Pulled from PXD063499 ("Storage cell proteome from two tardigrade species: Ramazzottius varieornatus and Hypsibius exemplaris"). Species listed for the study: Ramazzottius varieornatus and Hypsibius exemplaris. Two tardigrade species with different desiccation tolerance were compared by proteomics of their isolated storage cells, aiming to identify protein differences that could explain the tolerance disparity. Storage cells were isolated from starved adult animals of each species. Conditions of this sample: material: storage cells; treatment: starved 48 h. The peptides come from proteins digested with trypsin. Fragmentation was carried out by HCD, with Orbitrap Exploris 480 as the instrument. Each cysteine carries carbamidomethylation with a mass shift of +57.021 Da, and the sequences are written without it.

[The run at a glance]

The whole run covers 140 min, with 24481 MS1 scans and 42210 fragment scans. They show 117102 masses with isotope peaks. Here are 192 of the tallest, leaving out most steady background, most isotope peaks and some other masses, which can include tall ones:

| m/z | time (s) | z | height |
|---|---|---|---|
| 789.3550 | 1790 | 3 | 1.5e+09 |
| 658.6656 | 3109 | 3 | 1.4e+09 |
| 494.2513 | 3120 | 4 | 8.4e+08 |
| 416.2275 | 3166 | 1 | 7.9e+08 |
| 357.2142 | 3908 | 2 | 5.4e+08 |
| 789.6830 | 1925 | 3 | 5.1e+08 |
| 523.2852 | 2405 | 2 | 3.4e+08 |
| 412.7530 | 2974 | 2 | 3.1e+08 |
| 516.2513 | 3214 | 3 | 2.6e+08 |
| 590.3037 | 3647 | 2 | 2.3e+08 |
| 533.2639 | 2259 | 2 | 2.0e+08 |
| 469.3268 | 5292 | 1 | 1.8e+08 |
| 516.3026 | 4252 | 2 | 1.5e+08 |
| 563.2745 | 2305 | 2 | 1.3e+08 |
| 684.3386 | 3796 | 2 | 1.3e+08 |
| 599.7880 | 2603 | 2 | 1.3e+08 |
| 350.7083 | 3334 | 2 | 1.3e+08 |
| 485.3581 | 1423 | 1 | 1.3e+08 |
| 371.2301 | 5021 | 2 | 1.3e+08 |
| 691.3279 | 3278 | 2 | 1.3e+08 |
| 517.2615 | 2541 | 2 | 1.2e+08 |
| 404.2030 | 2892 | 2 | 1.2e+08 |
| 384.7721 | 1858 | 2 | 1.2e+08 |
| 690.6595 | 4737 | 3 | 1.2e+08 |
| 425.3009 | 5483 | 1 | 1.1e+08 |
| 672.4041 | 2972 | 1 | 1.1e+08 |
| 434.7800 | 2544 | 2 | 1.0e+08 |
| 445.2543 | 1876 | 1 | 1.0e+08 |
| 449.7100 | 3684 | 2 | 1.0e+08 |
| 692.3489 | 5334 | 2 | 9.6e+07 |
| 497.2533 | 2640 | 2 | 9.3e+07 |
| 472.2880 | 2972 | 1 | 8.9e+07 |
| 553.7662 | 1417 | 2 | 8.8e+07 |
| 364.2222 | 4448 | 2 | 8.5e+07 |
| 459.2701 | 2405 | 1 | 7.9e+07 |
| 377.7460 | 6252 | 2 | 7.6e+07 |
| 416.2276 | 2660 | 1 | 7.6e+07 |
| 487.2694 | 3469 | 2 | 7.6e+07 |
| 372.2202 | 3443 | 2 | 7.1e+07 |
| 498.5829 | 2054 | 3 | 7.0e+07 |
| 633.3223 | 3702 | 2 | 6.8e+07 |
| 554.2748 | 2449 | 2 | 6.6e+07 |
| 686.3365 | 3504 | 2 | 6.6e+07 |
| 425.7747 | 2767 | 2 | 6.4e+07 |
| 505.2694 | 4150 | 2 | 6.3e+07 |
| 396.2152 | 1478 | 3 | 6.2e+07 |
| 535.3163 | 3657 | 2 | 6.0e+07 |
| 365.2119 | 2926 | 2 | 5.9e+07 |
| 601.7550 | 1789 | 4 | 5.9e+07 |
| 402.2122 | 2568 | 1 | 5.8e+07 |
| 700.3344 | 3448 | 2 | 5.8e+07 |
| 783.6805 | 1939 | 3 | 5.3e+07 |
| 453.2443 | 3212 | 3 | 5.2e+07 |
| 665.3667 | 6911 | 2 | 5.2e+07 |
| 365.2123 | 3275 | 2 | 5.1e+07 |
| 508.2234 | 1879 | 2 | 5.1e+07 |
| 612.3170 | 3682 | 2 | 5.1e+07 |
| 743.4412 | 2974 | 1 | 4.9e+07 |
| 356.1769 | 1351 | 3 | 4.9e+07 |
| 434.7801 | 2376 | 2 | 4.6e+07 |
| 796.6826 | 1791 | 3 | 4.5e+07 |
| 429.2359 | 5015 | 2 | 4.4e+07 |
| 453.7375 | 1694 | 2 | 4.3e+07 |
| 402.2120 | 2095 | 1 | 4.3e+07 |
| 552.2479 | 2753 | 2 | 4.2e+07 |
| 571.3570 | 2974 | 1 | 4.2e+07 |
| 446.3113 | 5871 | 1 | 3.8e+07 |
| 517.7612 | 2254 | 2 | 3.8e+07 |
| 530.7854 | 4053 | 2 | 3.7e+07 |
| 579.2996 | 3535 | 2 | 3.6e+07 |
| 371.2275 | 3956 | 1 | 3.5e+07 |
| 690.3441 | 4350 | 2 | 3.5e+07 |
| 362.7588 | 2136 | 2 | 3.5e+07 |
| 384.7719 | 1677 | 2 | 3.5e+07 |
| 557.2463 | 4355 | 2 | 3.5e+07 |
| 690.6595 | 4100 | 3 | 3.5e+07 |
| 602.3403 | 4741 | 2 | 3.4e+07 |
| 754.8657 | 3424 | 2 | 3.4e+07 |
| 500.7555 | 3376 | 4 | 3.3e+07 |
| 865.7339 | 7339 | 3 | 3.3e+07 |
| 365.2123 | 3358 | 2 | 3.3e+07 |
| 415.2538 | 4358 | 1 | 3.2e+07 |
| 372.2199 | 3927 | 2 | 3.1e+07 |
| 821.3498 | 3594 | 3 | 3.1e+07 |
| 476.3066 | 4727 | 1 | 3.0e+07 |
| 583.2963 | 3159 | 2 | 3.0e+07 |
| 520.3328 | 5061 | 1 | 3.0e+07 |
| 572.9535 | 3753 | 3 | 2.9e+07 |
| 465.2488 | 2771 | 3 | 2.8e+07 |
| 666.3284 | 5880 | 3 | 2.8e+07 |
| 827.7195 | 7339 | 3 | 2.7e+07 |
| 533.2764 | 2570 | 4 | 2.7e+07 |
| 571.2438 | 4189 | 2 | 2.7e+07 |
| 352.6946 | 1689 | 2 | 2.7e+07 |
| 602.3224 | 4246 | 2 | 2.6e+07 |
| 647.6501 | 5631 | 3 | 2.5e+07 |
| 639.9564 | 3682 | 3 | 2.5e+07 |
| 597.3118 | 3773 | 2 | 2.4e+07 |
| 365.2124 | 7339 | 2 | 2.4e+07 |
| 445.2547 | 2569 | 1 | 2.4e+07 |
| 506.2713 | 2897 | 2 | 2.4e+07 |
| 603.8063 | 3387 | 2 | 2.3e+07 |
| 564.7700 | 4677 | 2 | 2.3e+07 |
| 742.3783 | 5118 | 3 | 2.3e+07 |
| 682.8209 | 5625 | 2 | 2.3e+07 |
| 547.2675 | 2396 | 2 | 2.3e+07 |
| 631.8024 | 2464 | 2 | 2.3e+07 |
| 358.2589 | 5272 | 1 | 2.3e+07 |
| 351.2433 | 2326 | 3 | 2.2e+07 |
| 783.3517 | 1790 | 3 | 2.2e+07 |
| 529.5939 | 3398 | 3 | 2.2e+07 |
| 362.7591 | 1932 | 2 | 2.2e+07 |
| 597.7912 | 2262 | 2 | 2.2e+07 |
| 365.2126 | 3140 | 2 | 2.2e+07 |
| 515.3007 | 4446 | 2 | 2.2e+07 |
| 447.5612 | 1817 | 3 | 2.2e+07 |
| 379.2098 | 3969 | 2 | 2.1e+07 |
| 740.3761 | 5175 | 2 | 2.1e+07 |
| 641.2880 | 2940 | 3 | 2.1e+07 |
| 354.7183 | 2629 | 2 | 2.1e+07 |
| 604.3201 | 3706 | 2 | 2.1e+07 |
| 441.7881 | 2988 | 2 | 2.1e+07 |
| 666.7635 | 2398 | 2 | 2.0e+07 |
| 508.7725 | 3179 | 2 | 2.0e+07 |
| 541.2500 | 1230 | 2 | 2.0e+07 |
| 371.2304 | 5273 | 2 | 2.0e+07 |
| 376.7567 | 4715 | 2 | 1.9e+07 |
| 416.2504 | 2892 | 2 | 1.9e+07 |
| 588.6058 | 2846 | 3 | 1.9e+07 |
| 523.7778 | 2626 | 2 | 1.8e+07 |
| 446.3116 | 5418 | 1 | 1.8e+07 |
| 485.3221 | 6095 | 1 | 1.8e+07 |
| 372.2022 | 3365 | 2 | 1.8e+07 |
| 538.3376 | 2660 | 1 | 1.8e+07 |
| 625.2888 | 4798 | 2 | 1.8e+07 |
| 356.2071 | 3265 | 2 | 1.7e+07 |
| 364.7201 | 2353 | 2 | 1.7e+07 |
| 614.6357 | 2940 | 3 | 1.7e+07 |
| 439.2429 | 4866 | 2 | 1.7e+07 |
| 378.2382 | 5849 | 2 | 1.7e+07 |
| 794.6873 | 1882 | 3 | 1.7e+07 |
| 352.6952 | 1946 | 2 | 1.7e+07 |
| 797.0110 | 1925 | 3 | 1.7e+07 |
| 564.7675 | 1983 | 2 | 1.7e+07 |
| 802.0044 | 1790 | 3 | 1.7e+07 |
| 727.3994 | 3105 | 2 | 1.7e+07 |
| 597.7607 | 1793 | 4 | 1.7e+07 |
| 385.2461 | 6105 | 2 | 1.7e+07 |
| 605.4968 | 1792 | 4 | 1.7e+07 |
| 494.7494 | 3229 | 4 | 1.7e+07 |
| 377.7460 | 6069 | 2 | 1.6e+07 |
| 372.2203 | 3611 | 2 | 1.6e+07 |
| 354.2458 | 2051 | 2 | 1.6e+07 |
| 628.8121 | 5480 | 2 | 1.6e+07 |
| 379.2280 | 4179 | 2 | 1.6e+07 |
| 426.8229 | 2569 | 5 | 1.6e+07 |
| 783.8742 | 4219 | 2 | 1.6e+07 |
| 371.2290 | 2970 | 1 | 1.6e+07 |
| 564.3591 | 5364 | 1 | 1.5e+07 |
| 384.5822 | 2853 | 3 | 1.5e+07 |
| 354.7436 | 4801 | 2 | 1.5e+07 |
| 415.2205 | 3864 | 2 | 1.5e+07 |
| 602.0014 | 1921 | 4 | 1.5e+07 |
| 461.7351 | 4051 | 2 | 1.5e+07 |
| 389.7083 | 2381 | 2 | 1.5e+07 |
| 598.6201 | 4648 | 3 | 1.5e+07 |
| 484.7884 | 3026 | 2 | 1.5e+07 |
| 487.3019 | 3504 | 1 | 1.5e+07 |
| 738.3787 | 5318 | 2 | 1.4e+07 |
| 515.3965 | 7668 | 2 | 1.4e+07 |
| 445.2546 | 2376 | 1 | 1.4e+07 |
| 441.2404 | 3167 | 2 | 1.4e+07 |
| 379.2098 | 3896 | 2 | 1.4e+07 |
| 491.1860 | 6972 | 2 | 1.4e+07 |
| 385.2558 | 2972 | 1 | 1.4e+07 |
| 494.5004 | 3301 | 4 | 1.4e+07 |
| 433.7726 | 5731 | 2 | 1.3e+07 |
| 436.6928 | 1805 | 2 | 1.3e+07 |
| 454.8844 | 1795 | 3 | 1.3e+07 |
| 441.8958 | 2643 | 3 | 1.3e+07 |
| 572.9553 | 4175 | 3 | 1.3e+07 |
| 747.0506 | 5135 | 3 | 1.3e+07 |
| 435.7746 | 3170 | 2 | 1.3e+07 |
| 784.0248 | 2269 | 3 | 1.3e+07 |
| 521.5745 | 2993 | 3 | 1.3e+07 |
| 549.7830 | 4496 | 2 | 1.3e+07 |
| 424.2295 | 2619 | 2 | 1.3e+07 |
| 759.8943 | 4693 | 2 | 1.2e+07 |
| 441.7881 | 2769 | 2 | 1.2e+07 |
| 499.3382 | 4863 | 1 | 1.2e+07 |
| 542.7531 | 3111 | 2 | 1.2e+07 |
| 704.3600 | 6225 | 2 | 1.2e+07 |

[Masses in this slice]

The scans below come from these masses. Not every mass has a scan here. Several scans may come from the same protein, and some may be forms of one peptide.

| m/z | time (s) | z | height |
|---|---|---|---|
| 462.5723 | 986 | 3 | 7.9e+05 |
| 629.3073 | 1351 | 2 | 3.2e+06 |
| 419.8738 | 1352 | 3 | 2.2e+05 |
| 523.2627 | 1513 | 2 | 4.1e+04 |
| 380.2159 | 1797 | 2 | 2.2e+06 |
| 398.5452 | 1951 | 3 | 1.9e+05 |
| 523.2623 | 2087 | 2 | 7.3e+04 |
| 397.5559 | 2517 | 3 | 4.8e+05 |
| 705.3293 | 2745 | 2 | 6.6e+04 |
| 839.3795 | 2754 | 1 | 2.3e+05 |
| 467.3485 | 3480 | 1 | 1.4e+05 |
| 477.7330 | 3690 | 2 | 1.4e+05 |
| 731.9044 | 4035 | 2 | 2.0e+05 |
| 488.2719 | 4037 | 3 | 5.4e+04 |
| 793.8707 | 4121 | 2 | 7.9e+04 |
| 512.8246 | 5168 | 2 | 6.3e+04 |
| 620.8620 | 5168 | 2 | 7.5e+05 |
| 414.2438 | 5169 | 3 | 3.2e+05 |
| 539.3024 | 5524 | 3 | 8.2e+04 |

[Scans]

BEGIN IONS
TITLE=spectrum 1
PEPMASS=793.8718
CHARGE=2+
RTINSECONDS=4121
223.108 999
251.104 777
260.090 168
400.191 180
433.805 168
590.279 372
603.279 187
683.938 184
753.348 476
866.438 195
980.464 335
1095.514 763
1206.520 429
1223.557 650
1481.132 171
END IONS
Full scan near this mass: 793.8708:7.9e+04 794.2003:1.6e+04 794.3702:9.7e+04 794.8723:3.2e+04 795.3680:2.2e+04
Call: SYIQDNLYDQAEK
Chance of being right: 99%
Runners-up: n/a
Protein: 26S proteasome non-ATPase regulatory subunit 3 (BV898_01860, A0A1W0XAM2)
Annotation: [(223.108, "a(2)"), (251.104, "b(2)"), (590.279, "y(5)"), (603.279, "y(10)-H2O++"), (753.348, "y(6)"), (866.438, "y(7)"), (980.464, "y(8)"), (1095.514, "y(9)"), (1206.520, "y(10)-NH3"), (1223.557, "y(10)")]

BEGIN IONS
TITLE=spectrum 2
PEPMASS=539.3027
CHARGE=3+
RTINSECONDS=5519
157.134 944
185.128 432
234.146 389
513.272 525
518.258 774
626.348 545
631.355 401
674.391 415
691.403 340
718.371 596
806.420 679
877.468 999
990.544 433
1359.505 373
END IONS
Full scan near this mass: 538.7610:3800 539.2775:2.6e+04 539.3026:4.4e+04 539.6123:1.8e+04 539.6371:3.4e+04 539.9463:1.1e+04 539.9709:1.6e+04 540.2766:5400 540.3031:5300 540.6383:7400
Call: AIEAQLLADSGTLVSK
Chance of being right: 90%
Runners-up: n/a
Protein: 26S proteasome non-ATPase regulatory subunit 3 (BV898_01860, A0A1W0XAM2)
Annotation: [(157.134, "a(2)"), (185.128, "b(2)"), (234.146, "y(2)"), (513.272, "b(5)"), (626.348, "b(6)"), (691.403, "y(7)"), (806.420, "y(8)"), (877.468, "y(9)"), (990.544, "y(10)")]

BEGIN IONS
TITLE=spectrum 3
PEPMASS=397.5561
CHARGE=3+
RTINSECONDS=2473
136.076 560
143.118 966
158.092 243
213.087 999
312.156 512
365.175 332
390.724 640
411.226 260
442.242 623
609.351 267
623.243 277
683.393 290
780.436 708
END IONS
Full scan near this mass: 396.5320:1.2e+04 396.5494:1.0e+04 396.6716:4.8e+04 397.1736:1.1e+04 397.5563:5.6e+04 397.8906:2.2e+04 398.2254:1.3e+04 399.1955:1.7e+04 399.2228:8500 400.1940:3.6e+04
Call: VPDVPAAVSHAK
Chance of being right: 90%
Runners-up: n/a
Protein: ATP synthase F(0) complex subunit e, mitochondrial (BV898_11330, A0A1W0WH09)
Annotation: [(213.087, "int PD"), (312.156, "b(3)"), (390.724, "y(8)++"), (411.226, "b(4)"), (442.242, "y(4)"), (683.393, "y(7)"), (780.436, "y(8)")]

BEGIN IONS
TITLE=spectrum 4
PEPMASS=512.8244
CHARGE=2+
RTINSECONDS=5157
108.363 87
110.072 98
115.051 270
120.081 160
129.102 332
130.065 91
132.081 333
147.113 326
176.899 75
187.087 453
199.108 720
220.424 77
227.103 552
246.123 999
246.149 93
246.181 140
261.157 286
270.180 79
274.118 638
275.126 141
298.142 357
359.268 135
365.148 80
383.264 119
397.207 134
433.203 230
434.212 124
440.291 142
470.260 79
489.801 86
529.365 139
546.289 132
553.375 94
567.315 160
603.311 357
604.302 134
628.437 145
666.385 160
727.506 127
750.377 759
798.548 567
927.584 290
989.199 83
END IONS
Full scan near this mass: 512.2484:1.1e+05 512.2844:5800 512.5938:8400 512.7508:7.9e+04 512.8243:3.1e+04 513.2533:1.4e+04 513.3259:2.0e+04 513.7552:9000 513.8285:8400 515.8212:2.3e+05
Call: PEAVVAVLVK
Chance of being right: 99%
Runners-up: n/a
Protein: Uncharacterized protein (BV898_06842, A0A1W0WVI5)
Annotation: [(129.102, "y(1)-H2O"), (147.113, "y(1)"), (199.108, "a(2)"), (227.103, "b(2)"), (246.181, "y(2)"), (270.180, "int AVV"), (298.142, "b(3)"), (359.268, "y(3)"), (383.264, "int VAVL"), (397.207, "b(4)"), (529.365, "y(5)"), (567.315, "b(6)"), (628.437, "y(6)"), (666.385, "b(7)"), (727.506, "y(7)"), (798.548, "y(8)"), (927.584, "y(9)")]

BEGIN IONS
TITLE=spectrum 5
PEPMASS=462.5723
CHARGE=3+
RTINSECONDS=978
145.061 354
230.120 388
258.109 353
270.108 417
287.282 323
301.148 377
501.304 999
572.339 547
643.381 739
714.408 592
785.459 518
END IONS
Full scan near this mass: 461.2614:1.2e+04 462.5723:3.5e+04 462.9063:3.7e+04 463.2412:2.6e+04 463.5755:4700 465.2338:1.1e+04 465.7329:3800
Call: GSQAAGEAAAAPEKK
Chance of being right: 90%
Runners-up: n/a
Protein: Uncharacterized protein (BV898_06842, A0A1W0WVI5)
Annotation: [(145.061, "b(2)"), (258.109, "int AGE"), (501.304, "y(4)"), (572.339, "y(5)"), (643.381, "y(6)"), (714.408, "y(7)"), (785.459, "y(8)")]

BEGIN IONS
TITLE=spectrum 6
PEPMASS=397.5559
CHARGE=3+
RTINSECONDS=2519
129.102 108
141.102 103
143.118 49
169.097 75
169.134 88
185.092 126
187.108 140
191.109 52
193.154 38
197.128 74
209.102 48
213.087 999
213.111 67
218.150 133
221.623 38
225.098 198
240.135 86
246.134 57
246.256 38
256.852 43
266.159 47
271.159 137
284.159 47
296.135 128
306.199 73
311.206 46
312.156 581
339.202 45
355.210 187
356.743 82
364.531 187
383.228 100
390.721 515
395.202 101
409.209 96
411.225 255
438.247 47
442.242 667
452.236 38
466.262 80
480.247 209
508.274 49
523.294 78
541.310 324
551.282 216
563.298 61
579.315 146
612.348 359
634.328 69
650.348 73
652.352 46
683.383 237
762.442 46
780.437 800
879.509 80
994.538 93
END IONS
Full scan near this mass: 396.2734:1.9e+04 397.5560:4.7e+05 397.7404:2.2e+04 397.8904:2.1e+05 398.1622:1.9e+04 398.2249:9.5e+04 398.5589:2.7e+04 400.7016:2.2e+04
The same precursor as scan 3. The peaks in common include that scan's b(3), b(4), y(4), y(7), y(8) and y(8)++.
Call: VPDVPAAVSHAK
Chance of being right: 98%
Runners-up: n/a
Protein: ATP synthase F(0) complex subunit e, mitochondrial (BV898_11330, A0A1W0WH09)
Annotation: [(129.102, "y(1)-H2O"), (141.102, "int PA-CO"), (169.097, "int PA"), (169.134, "a(2)"), (185.092, "int PD-CO"), (187.108, "int VS"), (197.128, "b(2)"), (209.102, "int HA"), (213.087, "int PD"), (213.111, "y(4)-NH3++"), (218.150, "y(2)"), (221.623, "y(4)++"), (225.098, "int SH"), (240.135, "int PAA"), (271.159, "y(5)++"), (284.159, "a(3)"), (296.135, "int SHA"), (312.156, "b(3)"), (339.202, "int VPAA"), (355.210, "y(3)"), (364.531, "y(11)+++"), (383.228, "a(4)"), (390.721, "y(8)++"), (395.202, "int AVSH"), (409.209, "int PDVP"), (411.225, "b(4)"), (442.242, "y(4)"), (480.247, "int PDVPA"), (508.274, "b(5)"), (523.294, "y(5)-H2O"), (541.310, "y(5)"), (551.282, "int PDVPAA"), (563.298, "int PAAVSH"), (579.315, "b(6)"), (612.348, "y(6)"), (650.348, "b(7)"), (683.383, "y(7)"), (780.437, "y(8)"), (879.509, "y(9)"), (994.538, "y(10)")]

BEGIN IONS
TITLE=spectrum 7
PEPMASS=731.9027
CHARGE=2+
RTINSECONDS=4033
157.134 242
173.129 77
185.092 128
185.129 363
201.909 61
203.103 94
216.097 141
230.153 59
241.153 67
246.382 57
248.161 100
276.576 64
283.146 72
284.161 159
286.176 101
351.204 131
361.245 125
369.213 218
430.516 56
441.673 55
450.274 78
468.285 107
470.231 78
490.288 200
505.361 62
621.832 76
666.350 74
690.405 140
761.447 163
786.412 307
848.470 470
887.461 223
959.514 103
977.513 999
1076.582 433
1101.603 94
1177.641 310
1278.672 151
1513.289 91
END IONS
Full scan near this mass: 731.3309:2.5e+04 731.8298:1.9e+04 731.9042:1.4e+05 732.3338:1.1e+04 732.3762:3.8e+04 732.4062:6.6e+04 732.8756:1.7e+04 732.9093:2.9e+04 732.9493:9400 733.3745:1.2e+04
Call: LATTVESATVEITK
Chance of being right: 99%
Runners-up: n/a
Protein: Cellular retinoic acid-binding protein 1 (BV898_03865, A0A1W0X4F5)
Annotation: [(157.134, "a(2)"), (185.092, "int TT-H2O"), (185.129, "b(2)"), (203.103, "int TT"), (230.153, "y(2)-H2O"), (248.161, "y(2)"), (286.176, "b(3)"), (361.245, "y(3)"), (369.213, "b(4)-H2O"), (468.285, "b(5)-H2O"), (490.288, "y(4)"), (666.350, "y(13)-H2O++"), (690.405, "y(6)"), (761.447, "y(7)"), (848.470, "y(8)"), (959.514, "y(9)-H2O"), (977.513, "y(9)"), (1076.582, "y(10)"), (1177.641, "y(11)"), (1278.672, "y(12)")]

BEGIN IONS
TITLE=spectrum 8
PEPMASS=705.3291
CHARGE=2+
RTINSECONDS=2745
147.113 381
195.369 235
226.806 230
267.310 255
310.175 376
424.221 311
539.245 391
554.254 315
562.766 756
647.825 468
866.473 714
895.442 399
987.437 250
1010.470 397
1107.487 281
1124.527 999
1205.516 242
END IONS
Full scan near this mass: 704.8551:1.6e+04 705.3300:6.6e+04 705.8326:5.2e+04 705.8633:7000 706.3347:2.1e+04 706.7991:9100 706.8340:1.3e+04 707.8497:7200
Call: DGINDDKIDNYK
Chance of being right: 95%
Runners-up: n/a
Protein: Uncharacterized protein (BV898_04755, A0A1W0X1A7)
Annotation: [(147.113, "y(1)"), (310.175, "y(2)"), (424.221, "y(3)"), (539.245, "y(4)"), (554.254, "y(9)-NH3++"), (562.766, "y(9)++"), (647.825, "y(11)++"), (895.442, "y(7)"), (1010.470, "y(8)"), (1107.487, "y(9)-NH3"), (1124.527, "y(9)")]

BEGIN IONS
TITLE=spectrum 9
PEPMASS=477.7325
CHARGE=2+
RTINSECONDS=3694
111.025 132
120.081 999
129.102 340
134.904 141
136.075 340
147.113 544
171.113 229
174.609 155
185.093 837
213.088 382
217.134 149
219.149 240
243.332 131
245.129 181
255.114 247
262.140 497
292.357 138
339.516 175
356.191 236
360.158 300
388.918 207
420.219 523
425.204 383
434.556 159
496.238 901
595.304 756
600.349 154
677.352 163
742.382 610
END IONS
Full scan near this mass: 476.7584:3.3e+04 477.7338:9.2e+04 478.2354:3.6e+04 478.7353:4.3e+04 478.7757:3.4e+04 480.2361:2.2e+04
Call: DPFVAYDK
Chance of being right: 99%
Runners-up: n/a
Protein: 26S proteasome non-ATPase regulatory subunit 3 (BV898_01860, A0A1W0XAM2)
Annotation: [(120.081, "imm. F"), (129.102, "y(1)-H2O"), (136.075, "imm. Y"), (147.113, "y(1)"), (171.113, "int VA"), (185.093, "a(2)"), (213.088, "b(2)"), (217.134, "int PF-CO"), (245.129, "int PF"), (262.140, "y(2)"), (360.158, "b(3)"), (420.219, "y(7)++"), (425.204, "y(3)"), (496.238, "y(4)"), (595.304, "y(5)"), (742.382, "y(6)")]

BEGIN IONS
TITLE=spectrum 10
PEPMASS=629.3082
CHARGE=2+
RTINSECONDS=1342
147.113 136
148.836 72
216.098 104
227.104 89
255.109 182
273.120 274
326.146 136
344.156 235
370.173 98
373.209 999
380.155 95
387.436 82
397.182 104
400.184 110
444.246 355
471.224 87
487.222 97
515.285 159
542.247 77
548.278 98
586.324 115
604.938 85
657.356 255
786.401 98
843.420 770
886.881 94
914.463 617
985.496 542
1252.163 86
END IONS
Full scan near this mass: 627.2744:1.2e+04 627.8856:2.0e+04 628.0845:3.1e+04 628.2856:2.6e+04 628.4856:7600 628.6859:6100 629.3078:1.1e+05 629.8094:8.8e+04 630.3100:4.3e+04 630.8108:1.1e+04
Compared with scan 5, the neutral mass is about 128.09 Da lighter. Moved by the same mass: scan 5's y(4) to 373.209 (y(3) here), y(5) to 444.246 (y(4) here), y(6) to 515.285 (y(5) here), y(7) to 586.324 (y(6) here), y(8) to 657.356 (y(7) here).
Call: GSQAAGEAAAAPEK
Chance of being right: 99%
Runners-up: n/a
Protein: Uncharacterized protein (BV898_06842, A0A1W0WVI5)
Annotation: [(147.113, "y(1)"), (216.098, "int SQ"), (227.104, "int PE"), (255.109, "b(3)-H2O"), (273.120, "b(3)"), (326.146, "b(4)-H2O"), (344.156, "b(4)"), (373.209, "y(3)"), (397.182, "b(5)-H2O"), (444.246, "y(4)"), (515.285, "y(5)"), (548.278, "y(12)-H2O++"), (586.324, "y(6)"), (657.356, "y(7)"), (786.401, "y(8)"), (843.420, "y(9)"), (914.463, "y(10)"), (985.496, "y(11)")]

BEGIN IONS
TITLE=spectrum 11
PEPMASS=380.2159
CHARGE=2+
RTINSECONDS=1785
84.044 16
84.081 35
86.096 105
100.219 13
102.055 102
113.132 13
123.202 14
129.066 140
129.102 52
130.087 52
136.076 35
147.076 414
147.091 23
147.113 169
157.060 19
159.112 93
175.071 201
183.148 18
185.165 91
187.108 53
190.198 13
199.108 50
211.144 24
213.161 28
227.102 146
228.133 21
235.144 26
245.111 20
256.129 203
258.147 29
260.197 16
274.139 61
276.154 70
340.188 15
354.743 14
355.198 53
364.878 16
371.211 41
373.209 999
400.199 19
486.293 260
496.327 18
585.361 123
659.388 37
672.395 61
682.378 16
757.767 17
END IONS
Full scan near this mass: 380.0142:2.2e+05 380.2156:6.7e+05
Call: SSVIPEK
Chance of being right: 99%
Runners-up: n/a
Protein: Uncharacterized protein (BV898_06842, A0A1W0WVI5)
Annotation: [(84.044, "imm. E-H2O"), (84.081, "imm. K-NH3"), (86.096, "imm. L/I"), (102.055, "imm. E"), (129.102, "y(1)-H2O"), (130.087, "y(1)-NH3"), (147.076, "a(2)"), (147.113, "y(1)"), (157.060, "b(2)-H2O"), (159.112, "int SV-CO"), (175.071, "b(2)"), (183.148, "int IP-CO"), (185.165, "int VI-CO"), (187.108, "int SV"), (199.108, "int PE-CO"), (211.144, "int IP"), (213.161, "int VI"), (227.102, "int PE"), (256.129, "b(3)-H2O"), (258.147, "y(2)-H2O"), (274.139, "b(3)"), (276.154, "y(2)"), (340.188, "int IPE"), (355.198, "y(3)-H2O"), (371.211, "precursor-H2O++"), (373.209, "y(3)"), (486.293, "y(4)"), (585.361, "y(5)"), (672.395, "y(6)")]

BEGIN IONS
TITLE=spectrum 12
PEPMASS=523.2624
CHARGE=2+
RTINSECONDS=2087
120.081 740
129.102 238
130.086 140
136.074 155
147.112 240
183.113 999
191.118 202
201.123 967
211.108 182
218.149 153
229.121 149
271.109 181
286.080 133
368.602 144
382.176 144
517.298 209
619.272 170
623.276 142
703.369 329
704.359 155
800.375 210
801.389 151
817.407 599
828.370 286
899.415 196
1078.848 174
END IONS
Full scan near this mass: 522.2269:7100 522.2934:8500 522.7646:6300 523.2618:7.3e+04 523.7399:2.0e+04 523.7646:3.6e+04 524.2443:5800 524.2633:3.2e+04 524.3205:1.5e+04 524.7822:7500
Call: EVNGEDALAK
Chance of being right: 90%
Runners-up: n/a
Protein: 26S proteasome non-ATPase regulatory subunit 3 (BV898_01860, A0A1W0XAM2)
Annotation: [(129.102, "y(1)-H2O"), (130.086, "y(1)-NH3"), (147.112, "y(1)"), (201.123, "a(2)"), (211.108, "b(2)-H2O"), (218.149, "y(2)"), (229.121, "b(2)"), (382.176, "b(4)-H2O"), (517.298, "y(5)"), (703.369, "y(7)"), (800.375, "y(8)-NH3"), (817.407, "y(8)"), (828.370, "b(8)"), (899.415, "b(9)")]

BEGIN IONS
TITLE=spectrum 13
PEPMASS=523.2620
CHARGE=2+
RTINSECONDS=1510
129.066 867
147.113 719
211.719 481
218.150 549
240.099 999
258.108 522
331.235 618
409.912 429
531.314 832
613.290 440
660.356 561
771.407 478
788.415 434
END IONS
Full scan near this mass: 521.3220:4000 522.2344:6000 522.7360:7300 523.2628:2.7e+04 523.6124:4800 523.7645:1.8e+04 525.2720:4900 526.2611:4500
Call: EQQEAELAK
Chance of being right: 99%
Runners-up: n/a
Protein: 26S proteasome non-ATPase regulatory subunit 3 (BV898_01860, A0A1W0XAM2)
Annotation: [(147.113, "y(1)"), (218.150, "y(2)"), (240.099, "b(2)-H2O"), (258.108, "b(2)"), (331.235, "y(3)"), (531.314, "y(5)"), (660.356, "y(6)"), (788.415, "y(7)")]

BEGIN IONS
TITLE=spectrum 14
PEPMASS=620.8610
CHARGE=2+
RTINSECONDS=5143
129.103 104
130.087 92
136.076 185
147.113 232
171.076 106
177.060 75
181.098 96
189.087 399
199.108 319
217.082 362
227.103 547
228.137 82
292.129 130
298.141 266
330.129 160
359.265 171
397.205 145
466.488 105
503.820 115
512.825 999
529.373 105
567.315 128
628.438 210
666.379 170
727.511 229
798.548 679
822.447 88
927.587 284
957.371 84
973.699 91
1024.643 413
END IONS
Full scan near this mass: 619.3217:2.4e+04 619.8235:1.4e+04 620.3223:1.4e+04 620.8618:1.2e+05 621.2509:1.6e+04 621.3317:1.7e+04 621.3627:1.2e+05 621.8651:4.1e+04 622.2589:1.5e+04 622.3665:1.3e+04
Against scan 4, the neutral mass is about 216.07 Da heavier. The two peak together, so the shorter may have broken off the longer in the ion source. Shared peaks include scan 4's y(1), y(3), y(5), y(6), y(7), y(8) and y(9).
Call: SEPEAVVAVLVK
Chance of being right: 99%
Runners-up: n/a
Protein: Uncharacterized protein (BV898_06842, A0A1W0WVI5)
Annotation: [(129.103, "y(1)-H2O"), (130.087, "y(1)-NH3"), (147.113, "y(1)"), (189.087, "a(2)"), (199.108, "int EP-CO"), (217.082, "b(2)"), (227.103, "int EP"), (298.141, "int PEA"), (359.265, "y(3)"), (503.820, "y(10)-H2O++"), (512.825, "y(10)++"), (529.373, "y(5)"), (567.315, "int PEAVVA"), (628.438, "y(6)"), (727.511, "y(7)"), (798.548, "y(8)"), (927.587, "y(9)"), (1024.643, "y(10)")]

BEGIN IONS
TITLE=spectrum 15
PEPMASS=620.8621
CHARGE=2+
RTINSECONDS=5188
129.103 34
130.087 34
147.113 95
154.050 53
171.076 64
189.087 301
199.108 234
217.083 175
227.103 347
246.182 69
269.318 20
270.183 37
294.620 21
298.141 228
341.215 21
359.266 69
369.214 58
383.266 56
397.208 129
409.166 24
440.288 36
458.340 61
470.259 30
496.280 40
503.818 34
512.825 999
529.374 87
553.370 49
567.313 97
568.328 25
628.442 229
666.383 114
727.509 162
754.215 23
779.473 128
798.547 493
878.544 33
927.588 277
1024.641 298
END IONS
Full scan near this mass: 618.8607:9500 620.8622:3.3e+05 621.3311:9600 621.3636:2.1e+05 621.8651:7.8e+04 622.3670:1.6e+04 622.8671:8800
Same precursor as scan 14. Shared peaks include scan 14's y(3), y(5), y(6), y(7), y(8), y(9), y(10) and y(10)++.
Call: SEPEAVVAVLVK
Chance of being right: 99%
Runners-up: n/a
Protein: Uncharacterized protein (BV898_06842, A0A1W0WVI5)
Annotation: [(129.103, "y(1)-H2O"), (130.087, "y(1)-NH3"), (147.113, "y(1)"), (189.087, "a(2)"), (199.108, "int EP-CO"), (217.083, "b(2)"), (227.103, "int EP"), (246.182, "y(2)"), (270.183, "int AVV"), (298.141, "int PEA"), (359.266, "y(3)"), (383.266, "int VAVL"), (397.208, "int PEAV"), (458.340, "y(4)"), (496.280, "int PEAVV"), (503.818, "y(10)-H2O++"), (512.825, "y(10)++"), (529.374, "y(5)"), (567.313, "int PEAVVA"), (628.442, "y(6)"), (727.509, "y(7)"), (798.547, "y(8)"), (927.588, "y(9)"), (1024.641, "y(10)")]

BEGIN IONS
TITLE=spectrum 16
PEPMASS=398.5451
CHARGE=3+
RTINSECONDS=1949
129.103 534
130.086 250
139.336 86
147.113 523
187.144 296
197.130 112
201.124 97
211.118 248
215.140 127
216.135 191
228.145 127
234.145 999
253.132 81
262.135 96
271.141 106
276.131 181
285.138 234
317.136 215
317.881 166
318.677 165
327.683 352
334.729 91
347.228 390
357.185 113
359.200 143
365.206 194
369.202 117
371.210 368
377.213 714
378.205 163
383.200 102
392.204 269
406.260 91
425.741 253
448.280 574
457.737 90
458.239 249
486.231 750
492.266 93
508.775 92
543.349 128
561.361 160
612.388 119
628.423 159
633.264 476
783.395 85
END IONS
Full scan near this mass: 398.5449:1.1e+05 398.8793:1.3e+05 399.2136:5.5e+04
Call: AREEM(ox)LTLSK
Chance of being right: 99%
Runners-up: n/a
Protein: ATP synthase F(0) complex subunit e, mitochondrial (BV898_11330, A0A1W0WH09)
Annotation: [(129.103, "y(1)-H2O"), (130.086, "y(1)-NH3"), (147.113, "y(1)"), (187.144, "int LT-CO"), (197.130, "int LT-H2O"), (201.124, "int LS"), (211.118, "b(2)-NH3"), (215.140, "int LT"), (216.135, "y(2)-H2O"), (228.145, "b(2)"), (234.145, "y(2)"), (317.136, "b(5)++"), (347.228, "y(3)"), (357.185, "b(3)"), (377.213, "precursor-CH4SO+++"), (448.280, "y(4)"), (458.239, "a(4)"), (486.231, "b(4)"), (543.349, "y(5)-H2O"), (561.361, "y(5)"), (633.264, "b(5)"), (783.395, "b(7)-CH4SO")]

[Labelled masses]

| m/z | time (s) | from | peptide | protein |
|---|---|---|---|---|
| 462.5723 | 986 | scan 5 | GSQAAGEAAAAPEKK | Uncharacterized protein (A0A1W0WVI5) |
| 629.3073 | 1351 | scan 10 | GSQAAGEAAAAPEK | Uncharacterized protein (A0A1W0WVI5) |
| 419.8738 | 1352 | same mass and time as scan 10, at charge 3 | GSQAAGEAAAAPEK | Uncharacterized protein (A0A1W0WVI5) |
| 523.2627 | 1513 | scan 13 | EQQEAELAK | 26S proteasome non-ATPase regulatory subunit 3 (A0A1W0XAM2) |
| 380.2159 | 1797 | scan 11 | SSVIPEK | Uncharacterized protein (A0A1W0WVI5) |
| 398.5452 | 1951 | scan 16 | AREEM(ox)LTLSK | ATP synthase F(0) complex subunit e, mitochondrial (A0A1W0WH09) |
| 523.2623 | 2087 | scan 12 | EVNGEDALAK | 26S proteasome non-ATPase regulatory subunit 3 (A0A1W0XAM2) |
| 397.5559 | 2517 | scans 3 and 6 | VPDVPAAVSHAK | ATP synthase F(0) complex subunit e, mitochondrial (A0A1W0WH09) |
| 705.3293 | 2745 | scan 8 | DGINDDKIDNYK | Uncharacterized protein (A0A1W0X1A7) |
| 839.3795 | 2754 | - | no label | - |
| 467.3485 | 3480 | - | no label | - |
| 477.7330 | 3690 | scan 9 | DPFVAYDK | 26S proteasome non-ATPase regulatory subunit 3 (A0A1W0XAM2) |
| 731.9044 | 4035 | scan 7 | LATTVESATVEITK | Cellular retinoic acid-binding protein 1 (A0A1W0X4F5) |
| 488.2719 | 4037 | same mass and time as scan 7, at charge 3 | LATTVESATVEITK | Cellular retinoic acid-binding protein 1 (A0A1W0X4F5) |
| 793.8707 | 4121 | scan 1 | SYIQDNLYDQAEK | 26S proteasome non-ATPase regulatory subunit 3 (A0A1W0XAM2) |
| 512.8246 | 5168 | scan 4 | PEAVVAVLVK | Uncharacterized protein (A0A1W0WVI5) |
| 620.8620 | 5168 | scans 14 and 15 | SEPEAVVAVLVK | Uncharacterized protein (A0A1W0WVI5) |
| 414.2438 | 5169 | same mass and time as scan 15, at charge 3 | SEPEAVVAVLVK | Uncharacterized protein (A0A1W0WVI5) |
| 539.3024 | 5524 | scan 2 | AIEAQLLADSGTLVSK | 26S proteasome non-ATPase regulatory subunit 3 (A0A1W0XAM2) |

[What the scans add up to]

- Scans 1, 2, 9, 12 and 13: 5 peptides of 26S proteasome non-ATPase regulatory subunit 3 (BV898_01860, A0A1W0XAM2). These scans cover residues 19-28, 236-248, 425-440, 450-457 and 494-502 of its 512 residues.
- Scans 3, 6 and 16: 2 peptides of ATP synthase F(0) complex subunit e, mitochondrial (BV898_11330, A0A1W0WH09). These scans cover residues 135-144 and 160-171 of its 172 residues.
- Scans 4, 5, 10, 11, 14 and 15: 5 peptides of Uncharacterized protein (BV898_06842, A0A1W0WVI5). These scans cover residues 759-765, 774-785 and 991-1005 of its 1616 residues.